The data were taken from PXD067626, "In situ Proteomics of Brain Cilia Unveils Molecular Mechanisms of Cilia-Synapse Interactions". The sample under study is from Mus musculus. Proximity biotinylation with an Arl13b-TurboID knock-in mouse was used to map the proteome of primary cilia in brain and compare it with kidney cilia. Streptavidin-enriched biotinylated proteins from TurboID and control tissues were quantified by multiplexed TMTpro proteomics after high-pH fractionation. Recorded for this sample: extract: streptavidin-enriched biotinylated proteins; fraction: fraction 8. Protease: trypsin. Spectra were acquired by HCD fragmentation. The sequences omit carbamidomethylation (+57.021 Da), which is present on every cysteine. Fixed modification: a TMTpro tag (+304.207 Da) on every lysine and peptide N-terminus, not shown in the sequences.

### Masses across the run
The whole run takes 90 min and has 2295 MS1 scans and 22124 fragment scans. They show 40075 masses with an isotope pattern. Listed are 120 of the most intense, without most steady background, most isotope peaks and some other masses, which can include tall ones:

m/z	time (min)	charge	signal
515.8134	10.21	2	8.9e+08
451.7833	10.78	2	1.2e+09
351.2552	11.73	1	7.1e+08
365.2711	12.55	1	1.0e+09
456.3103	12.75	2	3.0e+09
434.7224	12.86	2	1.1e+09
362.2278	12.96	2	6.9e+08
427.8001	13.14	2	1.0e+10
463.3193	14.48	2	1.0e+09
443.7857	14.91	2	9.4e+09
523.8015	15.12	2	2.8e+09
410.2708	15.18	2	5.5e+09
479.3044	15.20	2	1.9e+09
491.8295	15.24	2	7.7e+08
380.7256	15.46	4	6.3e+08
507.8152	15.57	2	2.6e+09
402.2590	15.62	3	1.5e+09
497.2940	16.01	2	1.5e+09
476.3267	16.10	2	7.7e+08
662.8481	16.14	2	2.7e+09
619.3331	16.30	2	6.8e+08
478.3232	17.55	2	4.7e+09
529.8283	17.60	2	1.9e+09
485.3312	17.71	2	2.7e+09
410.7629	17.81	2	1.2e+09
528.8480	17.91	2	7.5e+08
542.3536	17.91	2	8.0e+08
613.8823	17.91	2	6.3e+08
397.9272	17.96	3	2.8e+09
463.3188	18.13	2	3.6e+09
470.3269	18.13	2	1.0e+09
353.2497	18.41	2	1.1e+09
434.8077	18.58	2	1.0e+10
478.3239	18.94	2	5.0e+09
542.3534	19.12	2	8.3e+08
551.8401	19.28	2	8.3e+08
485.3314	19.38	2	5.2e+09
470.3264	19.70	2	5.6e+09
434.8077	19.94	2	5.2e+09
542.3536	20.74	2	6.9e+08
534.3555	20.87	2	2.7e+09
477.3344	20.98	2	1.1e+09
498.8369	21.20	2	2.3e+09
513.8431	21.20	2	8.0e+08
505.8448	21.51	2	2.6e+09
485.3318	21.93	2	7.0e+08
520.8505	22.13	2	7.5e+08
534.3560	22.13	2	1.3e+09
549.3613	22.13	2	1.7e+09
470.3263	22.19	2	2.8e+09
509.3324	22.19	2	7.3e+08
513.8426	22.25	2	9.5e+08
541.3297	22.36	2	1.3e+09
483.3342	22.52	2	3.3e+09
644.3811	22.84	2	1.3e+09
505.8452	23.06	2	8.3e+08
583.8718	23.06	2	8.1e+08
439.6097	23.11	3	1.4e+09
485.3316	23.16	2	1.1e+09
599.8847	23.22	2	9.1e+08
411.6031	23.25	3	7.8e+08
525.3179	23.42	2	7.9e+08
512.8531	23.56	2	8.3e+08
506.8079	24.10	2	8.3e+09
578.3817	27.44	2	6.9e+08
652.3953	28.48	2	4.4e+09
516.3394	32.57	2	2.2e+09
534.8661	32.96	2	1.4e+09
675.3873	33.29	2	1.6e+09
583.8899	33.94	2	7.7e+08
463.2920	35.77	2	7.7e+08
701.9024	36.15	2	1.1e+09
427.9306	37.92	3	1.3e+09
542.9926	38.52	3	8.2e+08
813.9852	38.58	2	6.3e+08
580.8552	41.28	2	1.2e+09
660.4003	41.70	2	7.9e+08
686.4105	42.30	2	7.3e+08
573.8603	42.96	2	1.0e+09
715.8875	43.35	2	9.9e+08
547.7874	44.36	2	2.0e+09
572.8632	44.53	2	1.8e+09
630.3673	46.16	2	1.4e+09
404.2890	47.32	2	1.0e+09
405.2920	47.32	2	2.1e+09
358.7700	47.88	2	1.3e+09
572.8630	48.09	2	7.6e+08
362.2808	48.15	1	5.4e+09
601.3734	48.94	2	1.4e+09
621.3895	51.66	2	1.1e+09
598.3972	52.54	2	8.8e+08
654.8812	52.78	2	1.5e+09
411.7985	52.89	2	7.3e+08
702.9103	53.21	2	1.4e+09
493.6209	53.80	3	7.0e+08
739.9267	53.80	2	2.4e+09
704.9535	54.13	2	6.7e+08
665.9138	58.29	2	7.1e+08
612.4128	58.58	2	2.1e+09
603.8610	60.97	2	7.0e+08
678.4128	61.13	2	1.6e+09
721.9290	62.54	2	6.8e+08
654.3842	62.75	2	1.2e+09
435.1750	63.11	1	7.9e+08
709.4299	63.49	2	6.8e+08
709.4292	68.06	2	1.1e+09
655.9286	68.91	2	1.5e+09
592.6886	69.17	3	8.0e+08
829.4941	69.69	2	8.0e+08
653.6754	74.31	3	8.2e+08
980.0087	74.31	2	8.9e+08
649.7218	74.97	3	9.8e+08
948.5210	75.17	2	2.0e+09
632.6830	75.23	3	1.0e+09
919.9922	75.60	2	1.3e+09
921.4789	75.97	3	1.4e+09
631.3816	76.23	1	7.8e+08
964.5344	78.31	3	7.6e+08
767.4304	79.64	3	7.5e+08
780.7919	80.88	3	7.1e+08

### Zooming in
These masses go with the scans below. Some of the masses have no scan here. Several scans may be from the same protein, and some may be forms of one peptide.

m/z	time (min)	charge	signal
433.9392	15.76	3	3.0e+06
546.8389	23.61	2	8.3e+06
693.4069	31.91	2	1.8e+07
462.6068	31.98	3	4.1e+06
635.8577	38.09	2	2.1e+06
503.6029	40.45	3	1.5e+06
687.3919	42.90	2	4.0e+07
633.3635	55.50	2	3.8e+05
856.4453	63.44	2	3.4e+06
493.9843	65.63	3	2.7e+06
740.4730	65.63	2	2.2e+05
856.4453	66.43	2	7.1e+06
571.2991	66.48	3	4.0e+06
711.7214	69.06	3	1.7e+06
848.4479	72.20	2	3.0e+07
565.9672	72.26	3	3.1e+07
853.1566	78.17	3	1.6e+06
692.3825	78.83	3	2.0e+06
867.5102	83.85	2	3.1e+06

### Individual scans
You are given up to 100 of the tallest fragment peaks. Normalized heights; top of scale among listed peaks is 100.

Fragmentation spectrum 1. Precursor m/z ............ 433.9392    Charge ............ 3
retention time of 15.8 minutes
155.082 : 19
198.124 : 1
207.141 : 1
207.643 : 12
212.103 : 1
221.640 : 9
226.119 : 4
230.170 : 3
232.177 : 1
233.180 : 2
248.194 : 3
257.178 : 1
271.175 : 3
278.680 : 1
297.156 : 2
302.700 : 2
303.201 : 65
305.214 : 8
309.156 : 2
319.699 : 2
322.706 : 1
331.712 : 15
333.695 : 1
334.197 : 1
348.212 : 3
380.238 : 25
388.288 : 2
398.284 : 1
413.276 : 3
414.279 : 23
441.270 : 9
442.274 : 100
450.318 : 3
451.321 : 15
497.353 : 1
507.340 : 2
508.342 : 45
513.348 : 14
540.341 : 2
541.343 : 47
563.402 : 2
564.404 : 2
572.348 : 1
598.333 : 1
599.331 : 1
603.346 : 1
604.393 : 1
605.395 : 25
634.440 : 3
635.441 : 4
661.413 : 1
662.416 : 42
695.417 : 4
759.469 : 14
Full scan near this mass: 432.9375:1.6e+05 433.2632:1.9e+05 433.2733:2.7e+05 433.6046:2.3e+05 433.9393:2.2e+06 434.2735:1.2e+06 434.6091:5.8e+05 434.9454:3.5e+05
Ions assigned: 451.321 [y1 +K]; 508.342 [y2 +G]; 605.395 [y3 +P]; 303.201 [y3++]; 662.416 [y4 +G]; 331.712 [y4++]; 759.469 [y5 +P]; 380.238 [y5++]; 442.274 [b1 +H]; 221.640 [b1++]; 541.343 [b2 +V]; 271.175 [b2++]; 319.699 [b3++ +P]; 695.417 [b4 +G]; 348.212 [b4++]; 414.279 [a1]; 513.348 [a2]; 155.082 [int(PG)]; 212.103 [int(GPG)]; 309.156 [int(PGPG)]; 305.214 [intact tag]
Peptide call: HVPGPGK
P(correct): 98%

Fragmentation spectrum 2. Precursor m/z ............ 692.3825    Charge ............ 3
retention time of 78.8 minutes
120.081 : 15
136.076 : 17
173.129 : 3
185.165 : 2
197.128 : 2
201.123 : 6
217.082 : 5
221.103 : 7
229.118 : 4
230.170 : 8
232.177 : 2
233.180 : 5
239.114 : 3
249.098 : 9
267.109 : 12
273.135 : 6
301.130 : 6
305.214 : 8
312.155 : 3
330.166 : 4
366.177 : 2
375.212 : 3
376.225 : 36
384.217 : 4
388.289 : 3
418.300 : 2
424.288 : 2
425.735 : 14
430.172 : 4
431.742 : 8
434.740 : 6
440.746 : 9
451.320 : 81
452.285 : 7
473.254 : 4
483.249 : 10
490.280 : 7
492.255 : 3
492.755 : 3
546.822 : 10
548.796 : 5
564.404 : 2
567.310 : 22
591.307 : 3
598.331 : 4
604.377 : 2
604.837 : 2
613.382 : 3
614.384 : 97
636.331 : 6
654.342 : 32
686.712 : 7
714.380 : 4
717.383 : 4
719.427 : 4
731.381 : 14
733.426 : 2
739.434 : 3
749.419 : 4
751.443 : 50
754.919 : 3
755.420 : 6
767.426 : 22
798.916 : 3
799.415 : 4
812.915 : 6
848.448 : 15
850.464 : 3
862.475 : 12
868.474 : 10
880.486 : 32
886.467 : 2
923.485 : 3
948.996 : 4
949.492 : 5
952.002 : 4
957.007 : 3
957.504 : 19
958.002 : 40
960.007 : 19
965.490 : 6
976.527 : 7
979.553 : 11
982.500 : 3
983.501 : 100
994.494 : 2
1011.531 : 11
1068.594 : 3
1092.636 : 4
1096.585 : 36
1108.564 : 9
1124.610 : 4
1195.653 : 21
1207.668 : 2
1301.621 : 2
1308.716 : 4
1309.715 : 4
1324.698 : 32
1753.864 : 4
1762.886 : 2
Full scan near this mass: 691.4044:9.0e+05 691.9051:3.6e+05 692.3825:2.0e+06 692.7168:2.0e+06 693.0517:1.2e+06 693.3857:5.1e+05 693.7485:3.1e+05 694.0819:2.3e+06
Ions assigned: 451.320 [y1 +K]; 614.384 [y2 +Y]; 751.443 [y3 +H]; 376.225 [y3++]; 880.486 [y4 +E]; 440.746 [y4++]; 979.553 [y5 +V]; 490.280 [y5++]; 1092.636 [y6 +L]; 546.822 [y6++]; 1207.668 [y7 +D]; 1308.716 [y8 +T]; 754.919 [y10++ +SL]; 452.285 [b1 +F]; 567.310 [b2 +D]; 654.342 [b3 +S]; 767.426 [b4 +L]; 868.474 [b5 +T]; 983.501 [b6 +D]; 1096.585 [b7 +L]; 1195.653 [b8 +V]; 1324.698 [b9 +E]; 731.381 [b10++ +H]; 812.915 [b11++ +Y]; 862.475 [y4-H2O]; 431.742 [y4-H2O++]; 636.331 [b3-H2O]; 749.419 [b4-H2O]; 850.464 [b5-H2O]; 965.490 [b6-H2O]; 424.288 [a1]; 739.434 [a4]; 1068.594 [a7]; 686.712 [p-NH3+++]; 173.129 [int(SL-CO)]; 201.123 [int(SL)]; 217.082 [int(TD)]; 229.118 [int(DL)]; 239.114 [int(EH-CO)]; 249.098 [int(EH-H2O)]; 267.109 [int(EH)]; 273.135 [int(HY-CO)]; 301.130 [int(HY)]; 312.155 [int(LTD-H2O)]; 330.166 [int(LTD)]; 366.177 [int(VEH)]; 430.172 [int(EHY)]; 120.081 [imm(F)]; 136.076 [imm(Y)]; 305.214 [intact tag]; 1309.715 [y8 M+1]
Peptide call: FDSLTDLVEHYK
P(correct): 99%

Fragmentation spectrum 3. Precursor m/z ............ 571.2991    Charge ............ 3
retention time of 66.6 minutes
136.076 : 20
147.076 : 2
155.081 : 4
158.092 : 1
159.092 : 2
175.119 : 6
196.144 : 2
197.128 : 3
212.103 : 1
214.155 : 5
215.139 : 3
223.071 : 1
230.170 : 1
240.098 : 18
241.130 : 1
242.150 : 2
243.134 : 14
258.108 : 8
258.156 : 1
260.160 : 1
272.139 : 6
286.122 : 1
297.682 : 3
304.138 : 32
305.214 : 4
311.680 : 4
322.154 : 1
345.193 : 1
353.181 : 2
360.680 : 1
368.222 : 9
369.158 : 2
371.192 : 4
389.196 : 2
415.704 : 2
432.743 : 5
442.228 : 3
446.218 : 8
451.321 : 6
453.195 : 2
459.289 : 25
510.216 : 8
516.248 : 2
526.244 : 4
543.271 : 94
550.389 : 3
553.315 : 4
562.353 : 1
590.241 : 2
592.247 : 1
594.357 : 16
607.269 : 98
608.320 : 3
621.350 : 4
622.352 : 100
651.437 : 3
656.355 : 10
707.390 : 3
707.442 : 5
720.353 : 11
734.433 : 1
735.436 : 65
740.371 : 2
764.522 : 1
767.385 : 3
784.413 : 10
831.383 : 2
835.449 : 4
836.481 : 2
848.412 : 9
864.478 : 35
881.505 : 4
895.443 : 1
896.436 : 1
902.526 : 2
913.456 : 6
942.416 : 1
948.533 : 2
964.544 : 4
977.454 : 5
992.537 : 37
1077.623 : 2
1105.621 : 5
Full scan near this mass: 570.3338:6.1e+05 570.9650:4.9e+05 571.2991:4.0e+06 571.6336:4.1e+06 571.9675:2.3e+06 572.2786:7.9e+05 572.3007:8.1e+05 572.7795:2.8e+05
Ions assigned: 175.119 [y1 +R]; 322.154 [y2 +M(ox)]; 453.195 [y3 +M]; 510.216 [y4 +G]; 607.269 [y5 +P]; 304.138 [y5++]; 720.353 [y6 +L]; 360.680 [y6++]; 848.412 [y7 +Q]; 977.454 [y8 +E]; 459.289 [b2 +PG]; 622.352 [b3 +Y]; 735.436 [b4 +L]; 864.478 [b5 +E]; 992.537 [b6 +Q]; 1105.621 [b7 +L]; 158.092 [y1-NH3]; 258.156 [y2-CH4SO]; 389.196 [y3-CH4SO]; 446.218 [y4-CH4SO]; 543.271 [y5-CH4SO]; 590.241 [y5-NH3]; 272.139 [y5-CH4SO++]; 656.355 [y6-CH4SO]; 784.413 [y7-CH4SO]; 831.383 [y7-NH3]; 913.456 [y8-CH4SO]; 594.357 [a3]; 707.442 [a4]; 836.481 [a5]; 964.544 [a6]; 1077.623 [a7]; 155.081 [int(PG)]; 214.155 [int(QL-CO)]; 215.139 [int(LE-CO)]; 240.098 [int(EQ-H2O)]; 242.150 [int(QL)]; 243.134 [int(LE)]; 258.108 [int(EQ)]; 286.122 [int(PGM)]; 353.181 [int(LEQ-H2O)]; 371.192 [int(LEQ)]; 136.076 [imm(Y)]; 305.214 [intact tag]
Peptide call: PGYLEQLPGMM(ox)R
P(correct): 90%
Lower-ranked matches: PGYLEQLPGM(ox)MR (prob. 10%)
The site of the modification is ambiguous.

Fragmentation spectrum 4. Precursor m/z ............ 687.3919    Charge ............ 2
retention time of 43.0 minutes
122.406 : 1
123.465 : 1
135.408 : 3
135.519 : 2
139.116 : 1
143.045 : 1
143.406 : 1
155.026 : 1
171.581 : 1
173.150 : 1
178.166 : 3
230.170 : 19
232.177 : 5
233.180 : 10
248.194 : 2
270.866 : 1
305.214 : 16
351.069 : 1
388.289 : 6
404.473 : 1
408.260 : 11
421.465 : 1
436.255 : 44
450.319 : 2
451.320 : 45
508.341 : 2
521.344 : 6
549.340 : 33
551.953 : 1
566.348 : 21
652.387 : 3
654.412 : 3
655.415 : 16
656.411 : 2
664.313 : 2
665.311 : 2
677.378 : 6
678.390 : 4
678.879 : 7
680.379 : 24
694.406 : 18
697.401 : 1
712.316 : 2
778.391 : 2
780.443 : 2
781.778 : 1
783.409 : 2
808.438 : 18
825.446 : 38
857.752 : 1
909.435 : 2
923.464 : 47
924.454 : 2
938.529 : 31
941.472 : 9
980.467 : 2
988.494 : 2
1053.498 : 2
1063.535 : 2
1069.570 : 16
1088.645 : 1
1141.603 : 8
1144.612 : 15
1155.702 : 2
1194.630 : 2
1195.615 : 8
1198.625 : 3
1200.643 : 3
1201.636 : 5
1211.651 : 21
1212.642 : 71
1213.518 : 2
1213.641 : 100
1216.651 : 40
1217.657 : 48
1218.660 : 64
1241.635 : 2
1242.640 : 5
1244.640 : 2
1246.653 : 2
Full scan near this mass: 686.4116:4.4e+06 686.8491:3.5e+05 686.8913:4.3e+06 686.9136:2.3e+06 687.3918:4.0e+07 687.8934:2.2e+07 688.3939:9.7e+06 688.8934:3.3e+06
Ions assigned: 451.320 [y1 +K]; 566.348 [y2 +D]; 825.446 [y5 +GAM]; 938.529 [y6 +L]; 436.255 [b1 +M]; 549.340 [b2 +L]; 808.438 [b5 +GAM]; 923.464 [b6 +D]; 408.260 [a1]; 521.344 [a2]; 780.443 [a5]; 678.390 [p-H2O++]; 678.879 [p-NH3++]; 305.214 [intact tag]
Peptide call: MLGAMDK
P(correct): 90%

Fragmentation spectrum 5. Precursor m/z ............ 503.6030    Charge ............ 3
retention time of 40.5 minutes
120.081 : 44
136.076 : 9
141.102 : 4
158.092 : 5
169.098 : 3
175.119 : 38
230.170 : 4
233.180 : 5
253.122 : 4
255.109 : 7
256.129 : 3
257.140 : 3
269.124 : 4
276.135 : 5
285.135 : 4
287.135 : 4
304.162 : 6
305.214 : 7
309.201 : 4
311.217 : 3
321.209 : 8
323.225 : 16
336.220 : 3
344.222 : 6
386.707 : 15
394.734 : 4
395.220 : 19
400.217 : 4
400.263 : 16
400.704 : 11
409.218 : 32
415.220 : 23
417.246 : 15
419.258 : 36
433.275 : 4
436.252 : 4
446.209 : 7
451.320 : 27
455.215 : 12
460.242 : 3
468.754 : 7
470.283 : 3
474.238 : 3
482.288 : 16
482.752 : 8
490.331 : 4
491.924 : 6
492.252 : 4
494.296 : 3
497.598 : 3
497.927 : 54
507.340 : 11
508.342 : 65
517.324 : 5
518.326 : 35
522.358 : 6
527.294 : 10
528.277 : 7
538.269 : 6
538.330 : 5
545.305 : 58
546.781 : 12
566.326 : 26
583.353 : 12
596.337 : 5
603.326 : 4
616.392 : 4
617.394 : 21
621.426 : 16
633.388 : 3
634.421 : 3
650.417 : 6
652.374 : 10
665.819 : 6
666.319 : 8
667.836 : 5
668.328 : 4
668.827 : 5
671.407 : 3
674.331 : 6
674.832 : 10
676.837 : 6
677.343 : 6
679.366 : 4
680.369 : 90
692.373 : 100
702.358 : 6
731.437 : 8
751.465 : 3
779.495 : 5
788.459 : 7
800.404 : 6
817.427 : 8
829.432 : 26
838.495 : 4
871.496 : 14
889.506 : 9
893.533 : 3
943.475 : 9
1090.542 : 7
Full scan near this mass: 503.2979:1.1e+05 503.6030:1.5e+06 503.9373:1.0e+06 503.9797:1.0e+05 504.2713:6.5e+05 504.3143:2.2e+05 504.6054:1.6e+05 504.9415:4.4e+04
Ions assigned: 175.119 [y1 +R]; 304.162 [y2 +E]; 417.246 [y3 +I]; 545.305 [y4 +Q]; 692.373 [y5 +F]; 829.432 [y6 +H]; 415.220 [y6++]; 943.475 [y7 +N]; 1090.542 [y8 +F]; 419.258 [b1 +N]; 566.326 [b2 +F]; 680.369 [b3 +N]; 817.427 [b4 +H]; 409.218 [b4++]; 482.752 [b5++ +F]; 546.781 [b6++ +Q]; 603.326 [b7++ +I]; 158.092 [y1-NH3]; 287.135 [y2-NH3]; 400.217 [y3-NH3]; 527.294 [y4-H2O]; 528.277 [y4-NH3]; 800.404 [b4-NH3]; 400.704 [b4-NH3++]; 474.238 [b5-NH3++]; 538.269 [b6-NH3++]; 538.330 [a2]; 652.374 [a3]; 497.598 [p-H2O+++]; 497.927 [p-NH3+++]; 257.140 [int(HF-CO)]; 276.135 [int(FQ)]; 285.135 [int(HF)]; 120.081 [imm(F)]; 305.214 [intact tag]
Peptide call: NFNHFQIER
P(correct): 99%

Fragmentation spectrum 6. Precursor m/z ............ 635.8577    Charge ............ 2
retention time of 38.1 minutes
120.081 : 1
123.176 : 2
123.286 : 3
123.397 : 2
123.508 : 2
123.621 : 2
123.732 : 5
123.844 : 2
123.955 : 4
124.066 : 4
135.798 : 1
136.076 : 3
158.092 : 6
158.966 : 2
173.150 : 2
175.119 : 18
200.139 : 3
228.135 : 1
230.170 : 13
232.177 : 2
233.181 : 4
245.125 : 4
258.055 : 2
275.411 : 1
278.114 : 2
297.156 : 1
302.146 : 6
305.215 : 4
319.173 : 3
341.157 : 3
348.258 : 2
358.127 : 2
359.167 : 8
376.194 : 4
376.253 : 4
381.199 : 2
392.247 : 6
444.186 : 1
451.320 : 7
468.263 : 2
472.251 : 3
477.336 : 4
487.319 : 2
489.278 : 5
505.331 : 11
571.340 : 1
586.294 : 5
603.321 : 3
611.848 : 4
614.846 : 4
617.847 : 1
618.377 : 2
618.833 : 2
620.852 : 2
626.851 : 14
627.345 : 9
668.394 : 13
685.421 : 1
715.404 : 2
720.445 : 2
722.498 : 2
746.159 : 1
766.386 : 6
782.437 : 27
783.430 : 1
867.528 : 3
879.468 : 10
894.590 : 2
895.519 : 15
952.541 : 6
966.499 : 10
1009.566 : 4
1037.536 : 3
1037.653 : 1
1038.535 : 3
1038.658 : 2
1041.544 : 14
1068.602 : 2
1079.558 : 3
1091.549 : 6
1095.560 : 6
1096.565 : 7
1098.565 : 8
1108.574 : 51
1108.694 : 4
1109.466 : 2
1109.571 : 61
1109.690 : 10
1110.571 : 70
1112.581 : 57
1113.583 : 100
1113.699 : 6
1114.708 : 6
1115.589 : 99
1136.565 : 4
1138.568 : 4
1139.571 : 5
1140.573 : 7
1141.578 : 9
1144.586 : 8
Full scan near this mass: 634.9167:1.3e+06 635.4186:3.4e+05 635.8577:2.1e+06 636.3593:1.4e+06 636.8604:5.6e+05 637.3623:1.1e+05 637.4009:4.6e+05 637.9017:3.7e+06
Ions assigned: 175.119 [y1 +R]; 319.173 [y3 +GS]; 376.194 [y4 +G]; 489.278 [y5 +L]; 603.321 [y6 +N]; 766.386 [y7 +Y]; 879.468 [y8 +L]; 392.247 [b1 +S]; 505.331 [b2 +L]; 668.394 [b3 +Y]; 782.437 [b4 +N]; 895.519 [b5 +L]; 952.541 [b6 +G]; 1009.566 [b7 +G]; 158.092 [y1-NH3]; 245.125 [y2-NH3]; 302.146 [y3-NH3]; 359.167 [y4-NH3]; 472.251 [y5-NH3]; 586.294 [y6-NH3]; 487.319 [b2-H2O]; 477.336 [a2]; 867.528 [a5]; 626.851 [p-H2O++]; 627.345 [p-NH3++]; 228.135 [int(LGG)]; 136.076 [imm(Y)]; 305.215 [intact tag]
Peptide call: SLYNLGGSR
P(correct): 99%

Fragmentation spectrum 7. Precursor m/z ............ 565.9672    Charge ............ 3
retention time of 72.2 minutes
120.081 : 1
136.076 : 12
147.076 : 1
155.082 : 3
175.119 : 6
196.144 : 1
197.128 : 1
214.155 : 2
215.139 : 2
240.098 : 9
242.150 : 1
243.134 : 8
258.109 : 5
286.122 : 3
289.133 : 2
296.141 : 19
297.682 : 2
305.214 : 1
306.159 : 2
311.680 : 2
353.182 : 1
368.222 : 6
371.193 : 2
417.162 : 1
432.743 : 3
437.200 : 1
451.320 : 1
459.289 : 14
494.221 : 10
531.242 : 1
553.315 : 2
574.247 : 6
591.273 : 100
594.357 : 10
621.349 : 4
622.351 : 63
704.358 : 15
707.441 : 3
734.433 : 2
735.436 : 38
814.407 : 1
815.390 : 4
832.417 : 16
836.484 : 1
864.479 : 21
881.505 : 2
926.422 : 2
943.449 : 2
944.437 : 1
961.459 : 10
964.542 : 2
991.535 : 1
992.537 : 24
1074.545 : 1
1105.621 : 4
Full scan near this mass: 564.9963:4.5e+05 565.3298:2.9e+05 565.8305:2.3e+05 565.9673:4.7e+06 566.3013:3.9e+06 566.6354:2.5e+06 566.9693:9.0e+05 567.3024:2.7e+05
Relative to scan 3, this peptide measures about 16.00 Da lighter. The peaks in common include scan 3's b2, b3, b4, b5, b6, b7 and y1. Shifted by that mass, divided by the ion's charge: that scan's y2 to 306.159, y3 to 437.200, y4 to 494.221, y5 to 591.273, y5++ to 296.141.
Ions assigned: 175.119 [y1 +R]; 306.159 [y2 +M]; 437.200 [y3 +M]; 494.221 [y4 +G]; 591.273 [y5 +P]; 296.141 [y5++]; 704.358 [y6 +L]; 832.417 [y7 +Q]; 961.459 [y8 +E]; 1074.545 [y9 +L]; 459.289 [b2 +PG]; 622.351 [b3 +Y]; 735.436 [b4 +L]; 864.479 [b5 +E]; 992.537 [b6 +Q]; 1105.621 [b7 +L]; 289.133 [y2-NH3]; 574.247 [y5-NH3]; 815.390 [y7-NH3]; 943.449 [y8-H2O]; 944.437 [y8-NH3]; 594.357 [a3]; 707.441 [a4]; 836.484 [a5]; 964.542 [a6]; 155.082 [int(PG)]; 214.155 [int(QL-CO)]; 215.139 [int(LE-CO)]; 240.098 [int(EQ-H2O)]; 242.150 [int(QL)]; 243.134 [int(LE)]; 258.109 [int(EQ)]; 286.122 [int(PGM)]; 353.182 [int(LEQ-H2O)]; 371.193 [int(LEQ)]; 417.162 [int(PGMM)]; 136.076 [imm(Y)]; 305.214 [intact tag]
Peptide call: PGYLEQLPGMMR
P(correct): 99%

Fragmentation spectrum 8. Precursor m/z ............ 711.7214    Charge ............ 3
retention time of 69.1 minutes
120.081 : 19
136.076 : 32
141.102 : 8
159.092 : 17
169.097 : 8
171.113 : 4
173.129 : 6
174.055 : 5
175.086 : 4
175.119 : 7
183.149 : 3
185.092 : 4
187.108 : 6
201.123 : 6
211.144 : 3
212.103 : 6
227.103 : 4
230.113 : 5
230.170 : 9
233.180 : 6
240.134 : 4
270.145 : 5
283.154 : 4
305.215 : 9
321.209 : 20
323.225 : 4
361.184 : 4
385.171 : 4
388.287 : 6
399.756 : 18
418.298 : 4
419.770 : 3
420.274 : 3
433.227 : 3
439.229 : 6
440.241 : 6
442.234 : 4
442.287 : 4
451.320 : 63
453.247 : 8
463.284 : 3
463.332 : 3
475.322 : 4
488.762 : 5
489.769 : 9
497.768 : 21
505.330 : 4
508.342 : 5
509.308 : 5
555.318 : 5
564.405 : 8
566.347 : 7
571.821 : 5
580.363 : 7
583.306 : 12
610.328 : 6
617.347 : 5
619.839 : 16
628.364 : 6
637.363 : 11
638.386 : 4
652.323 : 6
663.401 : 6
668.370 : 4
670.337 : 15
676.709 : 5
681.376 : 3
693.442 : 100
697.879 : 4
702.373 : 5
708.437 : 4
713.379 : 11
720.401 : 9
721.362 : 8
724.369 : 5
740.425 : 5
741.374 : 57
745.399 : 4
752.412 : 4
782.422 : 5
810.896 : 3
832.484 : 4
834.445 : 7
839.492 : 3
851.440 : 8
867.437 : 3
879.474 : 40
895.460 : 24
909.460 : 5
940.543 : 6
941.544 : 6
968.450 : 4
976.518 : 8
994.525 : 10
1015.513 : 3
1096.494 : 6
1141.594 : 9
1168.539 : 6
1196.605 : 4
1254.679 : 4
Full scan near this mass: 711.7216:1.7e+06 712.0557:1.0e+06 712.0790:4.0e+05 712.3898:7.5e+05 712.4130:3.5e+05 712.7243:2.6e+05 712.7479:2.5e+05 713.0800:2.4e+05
Ions assigned: 451.320 [y1 +K]; 566.347 [y2 +D]; 681.376 [y3 +D]; 782.422 [y4 +T]; 879.474 [y5 +P]; 440.241 [y5++]; 509.308 [b2 +GF]; 637.363 [b3 +Q]; 895.460 [b6 +SGN]; 994.525 [b7 +V]; 1141.594 [b8 +F]; 1254.679 [b9 +L]; 976.518 [b7-H2O]; 120.081 [imm(F)]; 305.215 [intact tag]
Peptide call: GFQSGNVFLPTDDK
P(correct): 99%

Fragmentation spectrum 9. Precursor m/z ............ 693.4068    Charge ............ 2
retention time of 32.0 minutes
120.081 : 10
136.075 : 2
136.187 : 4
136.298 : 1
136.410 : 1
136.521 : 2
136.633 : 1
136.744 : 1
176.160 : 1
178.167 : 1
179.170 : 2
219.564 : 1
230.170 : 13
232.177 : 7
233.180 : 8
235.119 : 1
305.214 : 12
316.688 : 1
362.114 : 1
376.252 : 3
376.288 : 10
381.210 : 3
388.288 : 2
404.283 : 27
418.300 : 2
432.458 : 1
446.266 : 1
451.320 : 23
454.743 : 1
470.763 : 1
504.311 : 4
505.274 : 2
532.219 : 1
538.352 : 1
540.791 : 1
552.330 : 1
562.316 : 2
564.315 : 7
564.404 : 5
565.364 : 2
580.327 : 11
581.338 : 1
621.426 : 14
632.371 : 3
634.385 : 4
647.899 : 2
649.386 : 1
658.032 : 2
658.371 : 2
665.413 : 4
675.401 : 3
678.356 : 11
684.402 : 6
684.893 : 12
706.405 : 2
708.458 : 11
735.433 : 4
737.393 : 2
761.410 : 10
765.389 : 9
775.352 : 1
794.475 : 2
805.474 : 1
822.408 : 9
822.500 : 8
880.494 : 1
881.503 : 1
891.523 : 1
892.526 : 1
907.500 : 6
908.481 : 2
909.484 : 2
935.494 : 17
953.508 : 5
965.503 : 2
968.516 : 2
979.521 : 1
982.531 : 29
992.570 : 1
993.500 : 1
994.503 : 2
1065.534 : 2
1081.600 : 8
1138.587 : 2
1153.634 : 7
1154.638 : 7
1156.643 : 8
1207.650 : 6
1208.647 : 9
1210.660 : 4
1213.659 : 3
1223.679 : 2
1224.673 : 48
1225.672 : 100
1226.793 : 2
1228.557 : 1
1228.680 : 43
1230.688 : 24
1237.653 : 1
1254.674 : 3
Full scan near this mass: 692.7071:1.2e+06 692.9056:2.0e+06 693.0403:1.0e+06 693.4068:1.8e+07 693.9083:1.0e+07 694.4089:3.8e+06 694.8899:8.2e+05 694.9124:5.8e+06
Ions assigned: 451.320 [y1 +K]; 564.404 [y2 +L]; 621.426 [y3 +G]; 708.458 [y4 +S]; 822.500 [y5 +N]; 982.531 [y6 +C]; 404.283 [b1 +V]; 564.315 [b2 +C]; 678.356 [b3 +N]; 765.389 [b4 +S]; 822.408 [b5 +G]; 935.494 [b6 +L]; 805.474 [y5-NH3]; 965.503 [y6-NH3]; 376.288 [a1]; 737.393 [a4]; 907.500 [a6]; 684.402 [p-H2O++]; 684.893 [p-NH3++]; 362.114 [int(CNS)]; 305.214 [intact tag]
Peptide call: VCNSGLK
P(correct): 99%

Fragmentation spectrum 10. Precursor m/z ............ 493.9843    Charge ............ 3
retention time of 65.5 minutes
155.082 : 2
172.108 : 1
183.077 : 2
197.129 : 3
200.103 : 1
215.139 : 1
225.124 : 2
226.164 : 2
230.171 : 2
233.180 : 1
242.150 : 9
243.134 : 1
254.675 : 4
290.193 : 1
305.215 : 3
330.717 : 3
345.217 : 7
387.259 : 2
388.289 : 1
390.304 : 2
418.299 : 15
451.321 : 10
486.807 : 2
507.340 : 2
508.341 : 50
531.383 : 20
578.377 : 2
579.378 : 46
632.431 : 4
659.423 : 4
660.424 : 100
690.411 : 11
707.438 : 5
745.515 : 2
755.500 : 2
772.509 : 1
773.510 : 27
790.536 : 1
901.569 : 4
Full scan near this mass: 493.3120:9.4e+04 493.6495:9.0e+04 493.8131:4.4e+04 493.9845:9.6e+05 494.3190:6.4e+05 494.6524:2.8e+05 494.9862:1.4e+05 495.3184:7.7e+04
Ions assigned: 451.321 [y1 +K]; 226.164 [y1++]; 508.341 [y2 +G]; 254.675 [y2++]; 579.378 [y3 +A]; 290.193 [y3++]; 707.438 [y4 +Q]; 418.299 [b1 +L]; 531.383 [b2 +L]; 660.424 [b3 +E]; 773.510 [b4 +L]; 901.569 [b5 +Q]; 690.411 [y4-NH3]; 755.500 [b4-H2O]; 390.304 [a1]; 632.431 [a3]; 745.515 [a4]; 172.108 [int(QA-CO)]; 200.103 [int(QA)]; 215.139 [int(LE-CO)]; 225.124 [int(LE-H2O)]; 242.150 [int(LQ)]; 243.134 [int(LE)]; 305.215 [intact tag]
Peptide call: LLELQAGK
P(correct): 99%

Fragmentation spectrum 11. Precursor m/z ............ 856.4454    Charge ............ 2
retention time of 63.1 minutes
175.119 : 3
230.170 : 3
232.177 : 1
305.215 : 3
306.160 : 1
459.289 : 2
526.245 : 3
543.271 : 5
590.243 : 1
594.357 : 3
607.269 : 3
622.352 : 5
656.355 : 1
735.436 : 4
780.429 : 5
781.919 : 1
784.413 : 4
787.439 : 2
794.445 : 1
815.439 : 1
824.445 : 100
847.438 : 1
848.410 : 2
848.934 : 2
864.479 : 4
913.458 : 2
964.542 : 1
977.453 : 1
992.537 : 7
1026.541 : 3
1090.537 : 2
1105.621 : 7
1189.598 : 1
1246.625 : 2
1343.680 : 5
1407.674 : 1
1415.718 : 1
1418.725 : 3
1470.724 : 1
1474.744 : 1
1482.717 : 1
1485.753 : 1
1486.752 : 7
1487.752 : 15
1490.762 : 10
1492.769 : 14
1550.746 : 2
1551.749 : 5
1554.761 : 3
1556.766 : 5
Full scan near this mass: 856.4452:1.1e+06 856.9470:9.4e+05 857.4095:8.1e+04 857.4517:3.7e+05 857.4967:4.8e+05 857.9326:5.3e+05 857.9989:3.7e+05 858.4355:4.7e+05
The same neutral mass as scan 3, at another charge, but 3 min earlier. A modification may sit on another residue here, which would move the fragments between the two sites. Recurring here: scan 3's b4, b5, b6, b7, y1, y5, y7 and y8.
Ions assigned: 175.119 [y1 +R]; 306.160 [y2 +M]; 607.269 [y5 +PGM(ox)]; 848.410 [y7 +QL]; 977.453 [y8 +E]; 1090.537 [y9 +L]; 459.289 [b2 +PG]; 622.352 [b3 +Y]; 735.436 [b4 +L]; 864.479 [b5 +E]; 992.537 [b6 +Q]; 1105.621 [b7 +L]; 543.271 [y5-CH4SO]; 590.243 [y5-NH3]; 656.355 [y6-CH4SO]; 784.413 [y7-CH4SO]; 913.458 [y8-CH4SO]; 1026.541 [y9-CH4SO]; 1189.598 [y10-CH4SO]; 1246.625 [y11-CH4SO]; 594.357 [a3]; 964.542 [a6]; 824.445 [p-CH4SO++]; 847.438 [p-H2O++]; 305.215 [intact tag]
Peptide call: PGYLEQLPGM(ox)MR
P(correct): 80%
Lower-ranked matches: PGYLEQLP(ox)GMMR (prob. 10%)
The site of the modification is ambiguous.

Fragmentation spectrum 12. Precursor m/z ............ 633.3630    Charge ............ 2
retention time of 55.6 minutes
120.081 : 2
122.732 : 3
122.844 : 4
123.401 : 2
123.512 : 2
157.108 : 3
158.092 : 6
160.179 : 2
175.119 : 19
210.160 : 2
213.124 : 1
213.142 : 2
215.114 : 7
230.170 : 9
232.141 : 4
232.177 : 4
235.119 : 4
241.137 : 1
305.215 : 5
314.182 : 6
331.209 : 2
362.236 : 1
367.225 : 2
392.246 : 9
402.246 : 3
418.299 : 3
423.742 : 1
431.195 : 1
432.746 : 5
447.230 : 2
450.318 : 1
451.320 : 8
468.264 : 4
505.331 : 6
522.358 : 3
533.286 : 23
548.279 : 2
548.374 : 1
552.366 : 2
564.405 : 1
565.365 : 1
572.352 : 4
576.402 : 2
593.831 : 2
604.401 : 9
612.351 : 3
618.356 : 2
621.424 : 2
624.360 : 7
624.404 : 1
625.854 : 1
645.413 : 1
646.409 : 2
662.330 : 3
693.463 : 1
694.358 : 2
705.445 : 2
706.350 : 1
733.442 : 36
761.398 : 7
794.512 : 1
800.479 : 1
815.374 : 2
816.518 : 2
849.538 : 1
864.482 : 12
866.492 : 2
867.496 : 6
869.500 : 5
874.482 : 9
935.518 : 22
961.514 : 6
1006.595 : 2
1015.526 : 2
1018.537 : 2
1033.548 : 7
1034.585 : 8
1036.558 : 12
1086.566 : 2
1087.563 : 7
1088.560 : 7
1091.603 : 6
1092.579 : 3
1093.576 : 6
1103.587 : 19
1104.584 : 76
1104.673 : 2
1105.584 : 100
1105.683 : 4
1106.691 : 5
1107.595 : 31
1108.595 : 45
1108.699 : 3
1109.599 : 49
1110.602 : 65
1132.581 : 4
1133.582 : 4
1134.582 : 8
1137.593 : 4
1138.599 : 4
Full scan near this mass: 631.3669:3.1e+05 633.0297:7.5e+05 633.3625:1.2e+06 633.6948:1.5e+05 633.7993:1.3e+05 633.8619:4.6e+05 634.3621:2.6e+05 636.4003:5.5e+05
Ions assigned: 175.119 [y1 +R]; 232.141 [y2 +G]; 331.209 [y3 +V]; 402.246 [y4 +A]; 533.286 [y5 +M]; 662.330 [y6 +E]; 761.398 [y7 +V]; 874.482 [y8 +L]; 392.246 [b1 +S]; 505.331 [b2 +L]; 604.401 [b3 +V]; 733.442 [b4 +E]; 864.482 [b5 +M]; 935.518 [b6 +A]; 1034.585 [b7 +V]; 1091.603 [b8 +G]; 157.108 [y1-H2O]; 158.092 [y1-NH3]; 215.114 [y2-NH3]; 314.182 [y3-NH3]; 576.402 [a3]; 705.445 [a4]; 1006.595 [a7]; 624.360 [p-H2O++]; 431.195 [int(VEMA)]; 305.215 [intact tag]
Peptide call: SLVEMAVGR
P(correct): 99%

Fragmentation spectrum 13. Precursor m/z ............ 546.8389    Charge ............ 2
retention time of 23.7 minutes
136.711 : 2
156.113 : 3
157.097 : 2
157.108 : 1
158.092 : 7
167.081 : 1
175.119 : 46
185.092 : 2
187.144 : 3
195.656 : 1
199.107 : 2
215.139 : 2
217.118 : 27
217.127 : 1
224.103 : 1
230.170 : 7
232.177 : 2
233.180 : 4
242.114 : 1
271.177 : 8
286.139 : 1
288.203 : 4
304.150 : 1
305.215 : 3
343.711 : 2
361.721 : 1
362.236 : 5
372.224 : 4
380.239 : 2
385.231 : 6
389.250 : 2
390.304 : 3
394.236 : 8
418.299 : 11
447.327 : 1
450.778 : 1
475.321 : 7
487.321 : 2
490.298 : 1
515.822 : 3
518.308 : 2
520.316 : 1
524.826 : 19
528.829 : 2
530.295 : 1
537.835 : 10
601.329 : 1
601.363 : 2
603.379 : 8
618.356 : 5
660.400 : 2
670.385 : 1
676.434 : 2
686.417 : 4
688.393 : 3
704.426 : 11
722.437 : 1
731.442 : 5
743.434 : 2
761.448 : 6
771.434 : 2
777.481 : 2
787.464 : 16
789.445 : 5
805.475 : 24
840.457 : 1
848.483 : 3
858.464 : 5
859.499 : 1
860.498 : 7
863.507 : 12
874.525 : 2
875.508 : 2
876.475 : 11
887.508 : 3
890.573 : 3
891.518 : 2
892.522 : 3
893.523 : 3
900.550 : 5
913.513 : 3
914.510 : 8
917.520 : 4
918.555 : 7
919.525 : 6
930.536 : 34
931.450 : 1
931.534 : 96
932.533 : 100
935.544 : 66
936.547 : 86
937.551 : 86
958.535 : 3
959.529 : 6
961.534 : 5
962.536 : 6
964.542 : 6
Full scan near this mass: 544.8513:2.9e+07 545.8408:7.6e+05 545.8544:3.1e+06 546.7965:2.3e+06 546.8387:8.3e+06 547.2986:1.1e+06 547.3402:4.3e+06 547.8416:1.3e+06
Ions assigned: 175.119 [y1 +R]; 288.203 [y2 +I]; 389.250 [y3 +T]; 490.298 [y4 +T]; 618.356 [y6 +AG]; 731.442 [y7 +L]; 362.236 [b1 +G]; 475.321 [b2 +L]; 603.379 [b4 +AG]; 704.426 [b5 +T]; 805.475 [b6 +T]; 918.555 [b7 +I]; 157.108 [y1-H2O]; 158.092 [y1-NH3]; 271.177 [y2-NH3]; 372.224 [y3-NH3]; 530.295 [y5-NH3]; 601.329 [y6-NH3]; 686.417 [b5-H2O]; 787.464 [b6-H2O]; 900.550 [b7-H2O]; 447.327 [a2]; 676.434 [a5]; 777.481 [a6]; 537.835 [p-H2O++]; 305.215 [intact tag]
Peptide call: GLAGTTIR
P(correct): 99%

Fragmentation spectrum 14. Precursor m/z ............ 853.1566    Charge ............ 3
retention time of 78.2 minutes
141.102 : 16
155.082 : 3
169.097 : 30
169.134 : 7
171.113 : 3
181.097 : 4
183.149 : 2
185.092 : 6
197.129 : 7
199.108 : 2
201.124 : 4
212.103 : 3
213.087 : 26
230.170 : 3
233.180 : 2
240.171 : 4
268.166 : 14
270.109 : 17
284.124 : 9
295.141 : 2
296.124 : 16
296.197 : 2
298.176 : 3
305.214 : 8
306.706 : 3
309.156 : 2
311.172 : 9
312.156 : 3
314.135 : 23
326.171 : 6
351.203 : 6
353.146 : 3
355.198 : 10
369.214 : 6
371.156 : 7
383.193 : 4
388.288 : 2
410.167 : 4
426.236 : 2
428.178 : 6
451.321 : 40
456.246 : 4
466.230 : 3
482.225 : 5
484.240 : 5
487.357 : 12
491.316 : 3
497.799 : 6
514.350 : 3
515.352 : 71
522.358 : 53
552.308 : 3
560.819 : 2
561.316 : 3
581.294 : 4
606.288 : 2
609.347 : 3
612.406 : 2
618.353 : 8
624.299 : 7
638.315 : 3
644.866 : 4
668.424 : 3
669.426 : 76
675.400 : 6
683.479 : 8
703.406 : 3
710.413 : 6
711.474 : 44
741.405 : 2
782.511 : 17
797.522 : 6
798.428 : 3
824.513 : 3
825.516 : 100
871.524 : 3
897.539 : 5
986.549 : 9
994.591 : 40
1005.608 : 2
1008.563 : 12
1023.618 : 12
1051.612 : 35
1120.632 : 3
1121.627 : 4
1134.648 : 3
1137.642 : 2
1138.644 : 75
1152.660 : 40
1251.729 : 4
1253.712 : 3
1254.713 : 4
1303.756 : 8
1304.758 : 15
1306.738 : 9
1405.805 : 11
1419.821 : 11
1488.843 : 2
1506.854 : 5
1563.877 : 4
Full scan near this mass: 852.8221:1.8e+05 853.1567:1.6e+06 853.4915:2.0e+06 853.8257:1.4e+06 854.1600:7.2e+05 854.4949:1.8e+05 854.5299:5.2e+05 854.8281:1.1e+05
Ions assigned: 451.321 [y1 +K]; 522.358 [y2 +A]; 669.426 [y3 +F]; 782.511 [y4 +I]; 897.539 [y5 +D]; 994.591 [y6 +P]; 497.799 [y6++]; 1051.612 [y7 +G]; 1152.660 [y8 +T]; 1251.729 [y9 +V]; 1419.821 [y11 +PA]; 710.413 [y11++]; 515.352 [b2 +PL]; 612.406 [b3 +P]; 711.474 [b4 +V]; 825.516 [b5 +N]; 1023.618 [b7 +PT]; 1138.644 [b8 +D]; 1306.738 [b10 +PA]; 1405.805 [b11 +V]; 1506.854 [b12 +T]; 1563.877 [b13 +G]; 1134.648 [y8-H2O]; 1304.758 [y10-H2O]; 1005.608 [b7-H2O]; 1120.632 [b8-H2O]; 1121.627 [b8-NH3]; 1488.843 [b12-H2O]; 487.357 [a2]; 683.479 [a4]; 797.522 [a5]; 141.102 [int(PA-CO)]; 155.082 [int(GP)]; 169.097 [int(PA)]; 169.134 [int(PV-CO)]; 171.113 [int(AV)]; 181.097 [int(PT-H2O)]; 185.092 [int(DP-CO)]; 197.129 [int(PV)]; 199.108 [int(PT)]; 201.124 [int(VT)]; 212.103 [int(NP)]; 213.087 [int(DP)]; 268.166 [int(PAV)]; 270.109 [int(GPD)]; 284.124 [int(DPA)]; 296.124 [int(PTD-H2O)]; 311.172 [int(PVN)]; 314.135 [int(PTD)]; 326.171 [int(PDI)]; 355.198 [int(VTGP)]; 369.214 [int(PAVT)]; 371.156 [int(TGPD)]; 383.193 [int(DPAV)]; 426.236 [int(PAVTG)]; 428.178 [int(NPTD)]; 482.225 [int(PTDPA)]; 581.294 [int(PTDPAV)]; 624.299 [int(PVNPTD)]; 305.214 [intact tag]
Peptide call: PLPVNPTDPAVTGPDIFAK
P(correct): 99%

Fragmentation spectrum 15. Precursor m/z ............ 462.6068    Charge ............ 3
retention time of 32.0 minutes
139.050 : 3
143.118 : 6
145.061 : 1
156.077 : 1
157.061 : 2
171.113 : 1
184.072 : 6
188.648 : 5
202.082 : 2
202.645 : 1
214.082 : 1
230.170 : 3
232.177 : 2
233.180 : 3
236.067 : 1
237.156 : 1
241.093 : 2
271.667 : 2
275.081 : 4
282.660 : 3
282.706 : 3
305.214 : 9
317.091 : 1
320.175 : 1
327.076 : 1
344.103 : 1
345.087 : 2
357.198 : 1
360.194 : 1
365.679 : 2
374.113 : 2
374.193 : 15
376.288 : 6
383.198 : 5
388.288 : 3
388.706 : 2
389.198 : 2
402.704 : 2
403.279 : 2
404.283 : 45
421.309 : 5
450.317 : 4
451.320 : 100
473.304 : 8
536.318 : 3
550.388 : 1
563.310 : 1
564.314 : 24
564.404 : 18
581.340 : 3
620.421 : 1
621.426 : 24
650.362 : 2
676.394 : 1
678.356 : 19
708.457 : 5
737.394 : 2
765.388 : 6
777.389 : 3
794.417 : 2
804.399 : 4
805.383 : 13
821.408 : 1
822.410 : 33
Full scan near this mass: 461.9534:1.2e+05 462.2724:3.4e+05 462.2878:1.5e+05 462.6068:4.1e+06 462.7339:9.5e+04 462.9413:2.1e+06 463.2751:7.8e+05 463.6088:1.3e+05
The same neutral mass as scan 9, in a different charge state and at about the same time. Shared peaks include scan 9's b2, b3, b4, b5, y1, y2, y3 and y4.
Ions assigned: 451.320 [y1 +K]; 564.404 [y2 +L]; 282.706 [y2++]; 621.426 [y3 +G]; 708.457 [y4 +S]; 404.283 [b1 +V]; 564.314 [b2 +C]; 678.356 [b3 +N]; 765.388 [b4 +S]; 822.410 [b5 +G]; 804.399 [b5-H2O]; 805.383 [b5-NH3]; 376.288 [a1]; 536.318 [a2]; 650.362 [a3]; 737.394 [a4]; 794.417 [a5]; 143.118 [int(GL-CO)]; 145.061 [int(SG)]; 171.113 [int(GL)]; 184.072 [int(NS-H2O)]; 202.082 [int(NS)]; 275.081 [int(CN)]; 305.214 [intact tag]
Peptide call: VCNSGLK
P(correct): 99%

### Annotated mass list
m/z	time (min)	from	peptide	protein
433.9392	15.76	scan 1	HVPGPGK	Amer2
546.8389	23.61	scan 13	GLAGTTIR	Amer2
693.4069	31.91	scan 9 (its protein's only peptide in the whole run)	VCNSGLK	Vps33a (rests on one peptide)
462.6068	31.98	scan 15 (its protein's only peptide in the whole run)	VCNSGLK	Vps33a (rests on one peptide)
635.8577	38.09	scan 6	SLYNLGGSR	-
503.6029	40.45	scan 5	NFNHFQIER	Akr1b10 (or a close relative)
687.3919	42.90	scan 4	MLGAMDK	Ptpn23
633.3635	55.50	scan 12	SLVEMAVGR	Map2k1
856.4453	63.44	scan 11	PGYLEQLPGM(ox)MR (site uncertain)	Gstm7
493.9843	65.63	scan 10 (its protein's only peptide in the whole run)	LLELQAGK	Prkcsh (rests on one peptide)
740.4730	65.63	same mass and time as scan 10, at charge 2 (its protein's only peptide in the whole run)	LLELQAGK	Prkcsh (rests on one peptide)
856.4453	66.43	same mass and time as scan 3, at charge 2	PGYLEQLPGMM(ox)R (site uncertain)	Gstm7
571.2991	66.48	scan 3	PGYLEQLPGMM(ox)R (site uncertain)	Gstm7
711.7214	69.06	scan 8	GFQSGNVFLPTDDK	Akr1b10
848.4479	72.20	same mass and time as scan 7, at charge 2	PGYLEQLPGMMR	Gstm7
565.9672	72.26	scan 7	PGYLEQLPGMMR	Gstm7
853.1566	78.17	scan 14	PLPVNPTDPAVTGPDIFAK	Ptpn23
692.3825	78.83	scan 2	FDSLTDLVEHYK	Ptpn11
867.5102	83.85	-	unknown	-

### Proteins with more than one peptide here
- Scans 1 and 13: 2 peptides of APC membrane recruitment protein 2 (Amer2, Q8CCJ4). These scans cover residues 400-406 and 654-661 of its 672 residues.
- Scans 4 and 14: 2 peptides of Tyrosine-protein phosphatase non-receptor type 23 (Ptpn23, Q6PB44). These scans cover residues 127-133 and 341-359 of its 1692 residues.
- Scans 5 and 8: 2 peptides of aldose reductase (Akr1b10, Q8BIV6). These scans cover residues 115-128 and 161-169 of its 316 residues. 1 of the peptides could also come from a close relative.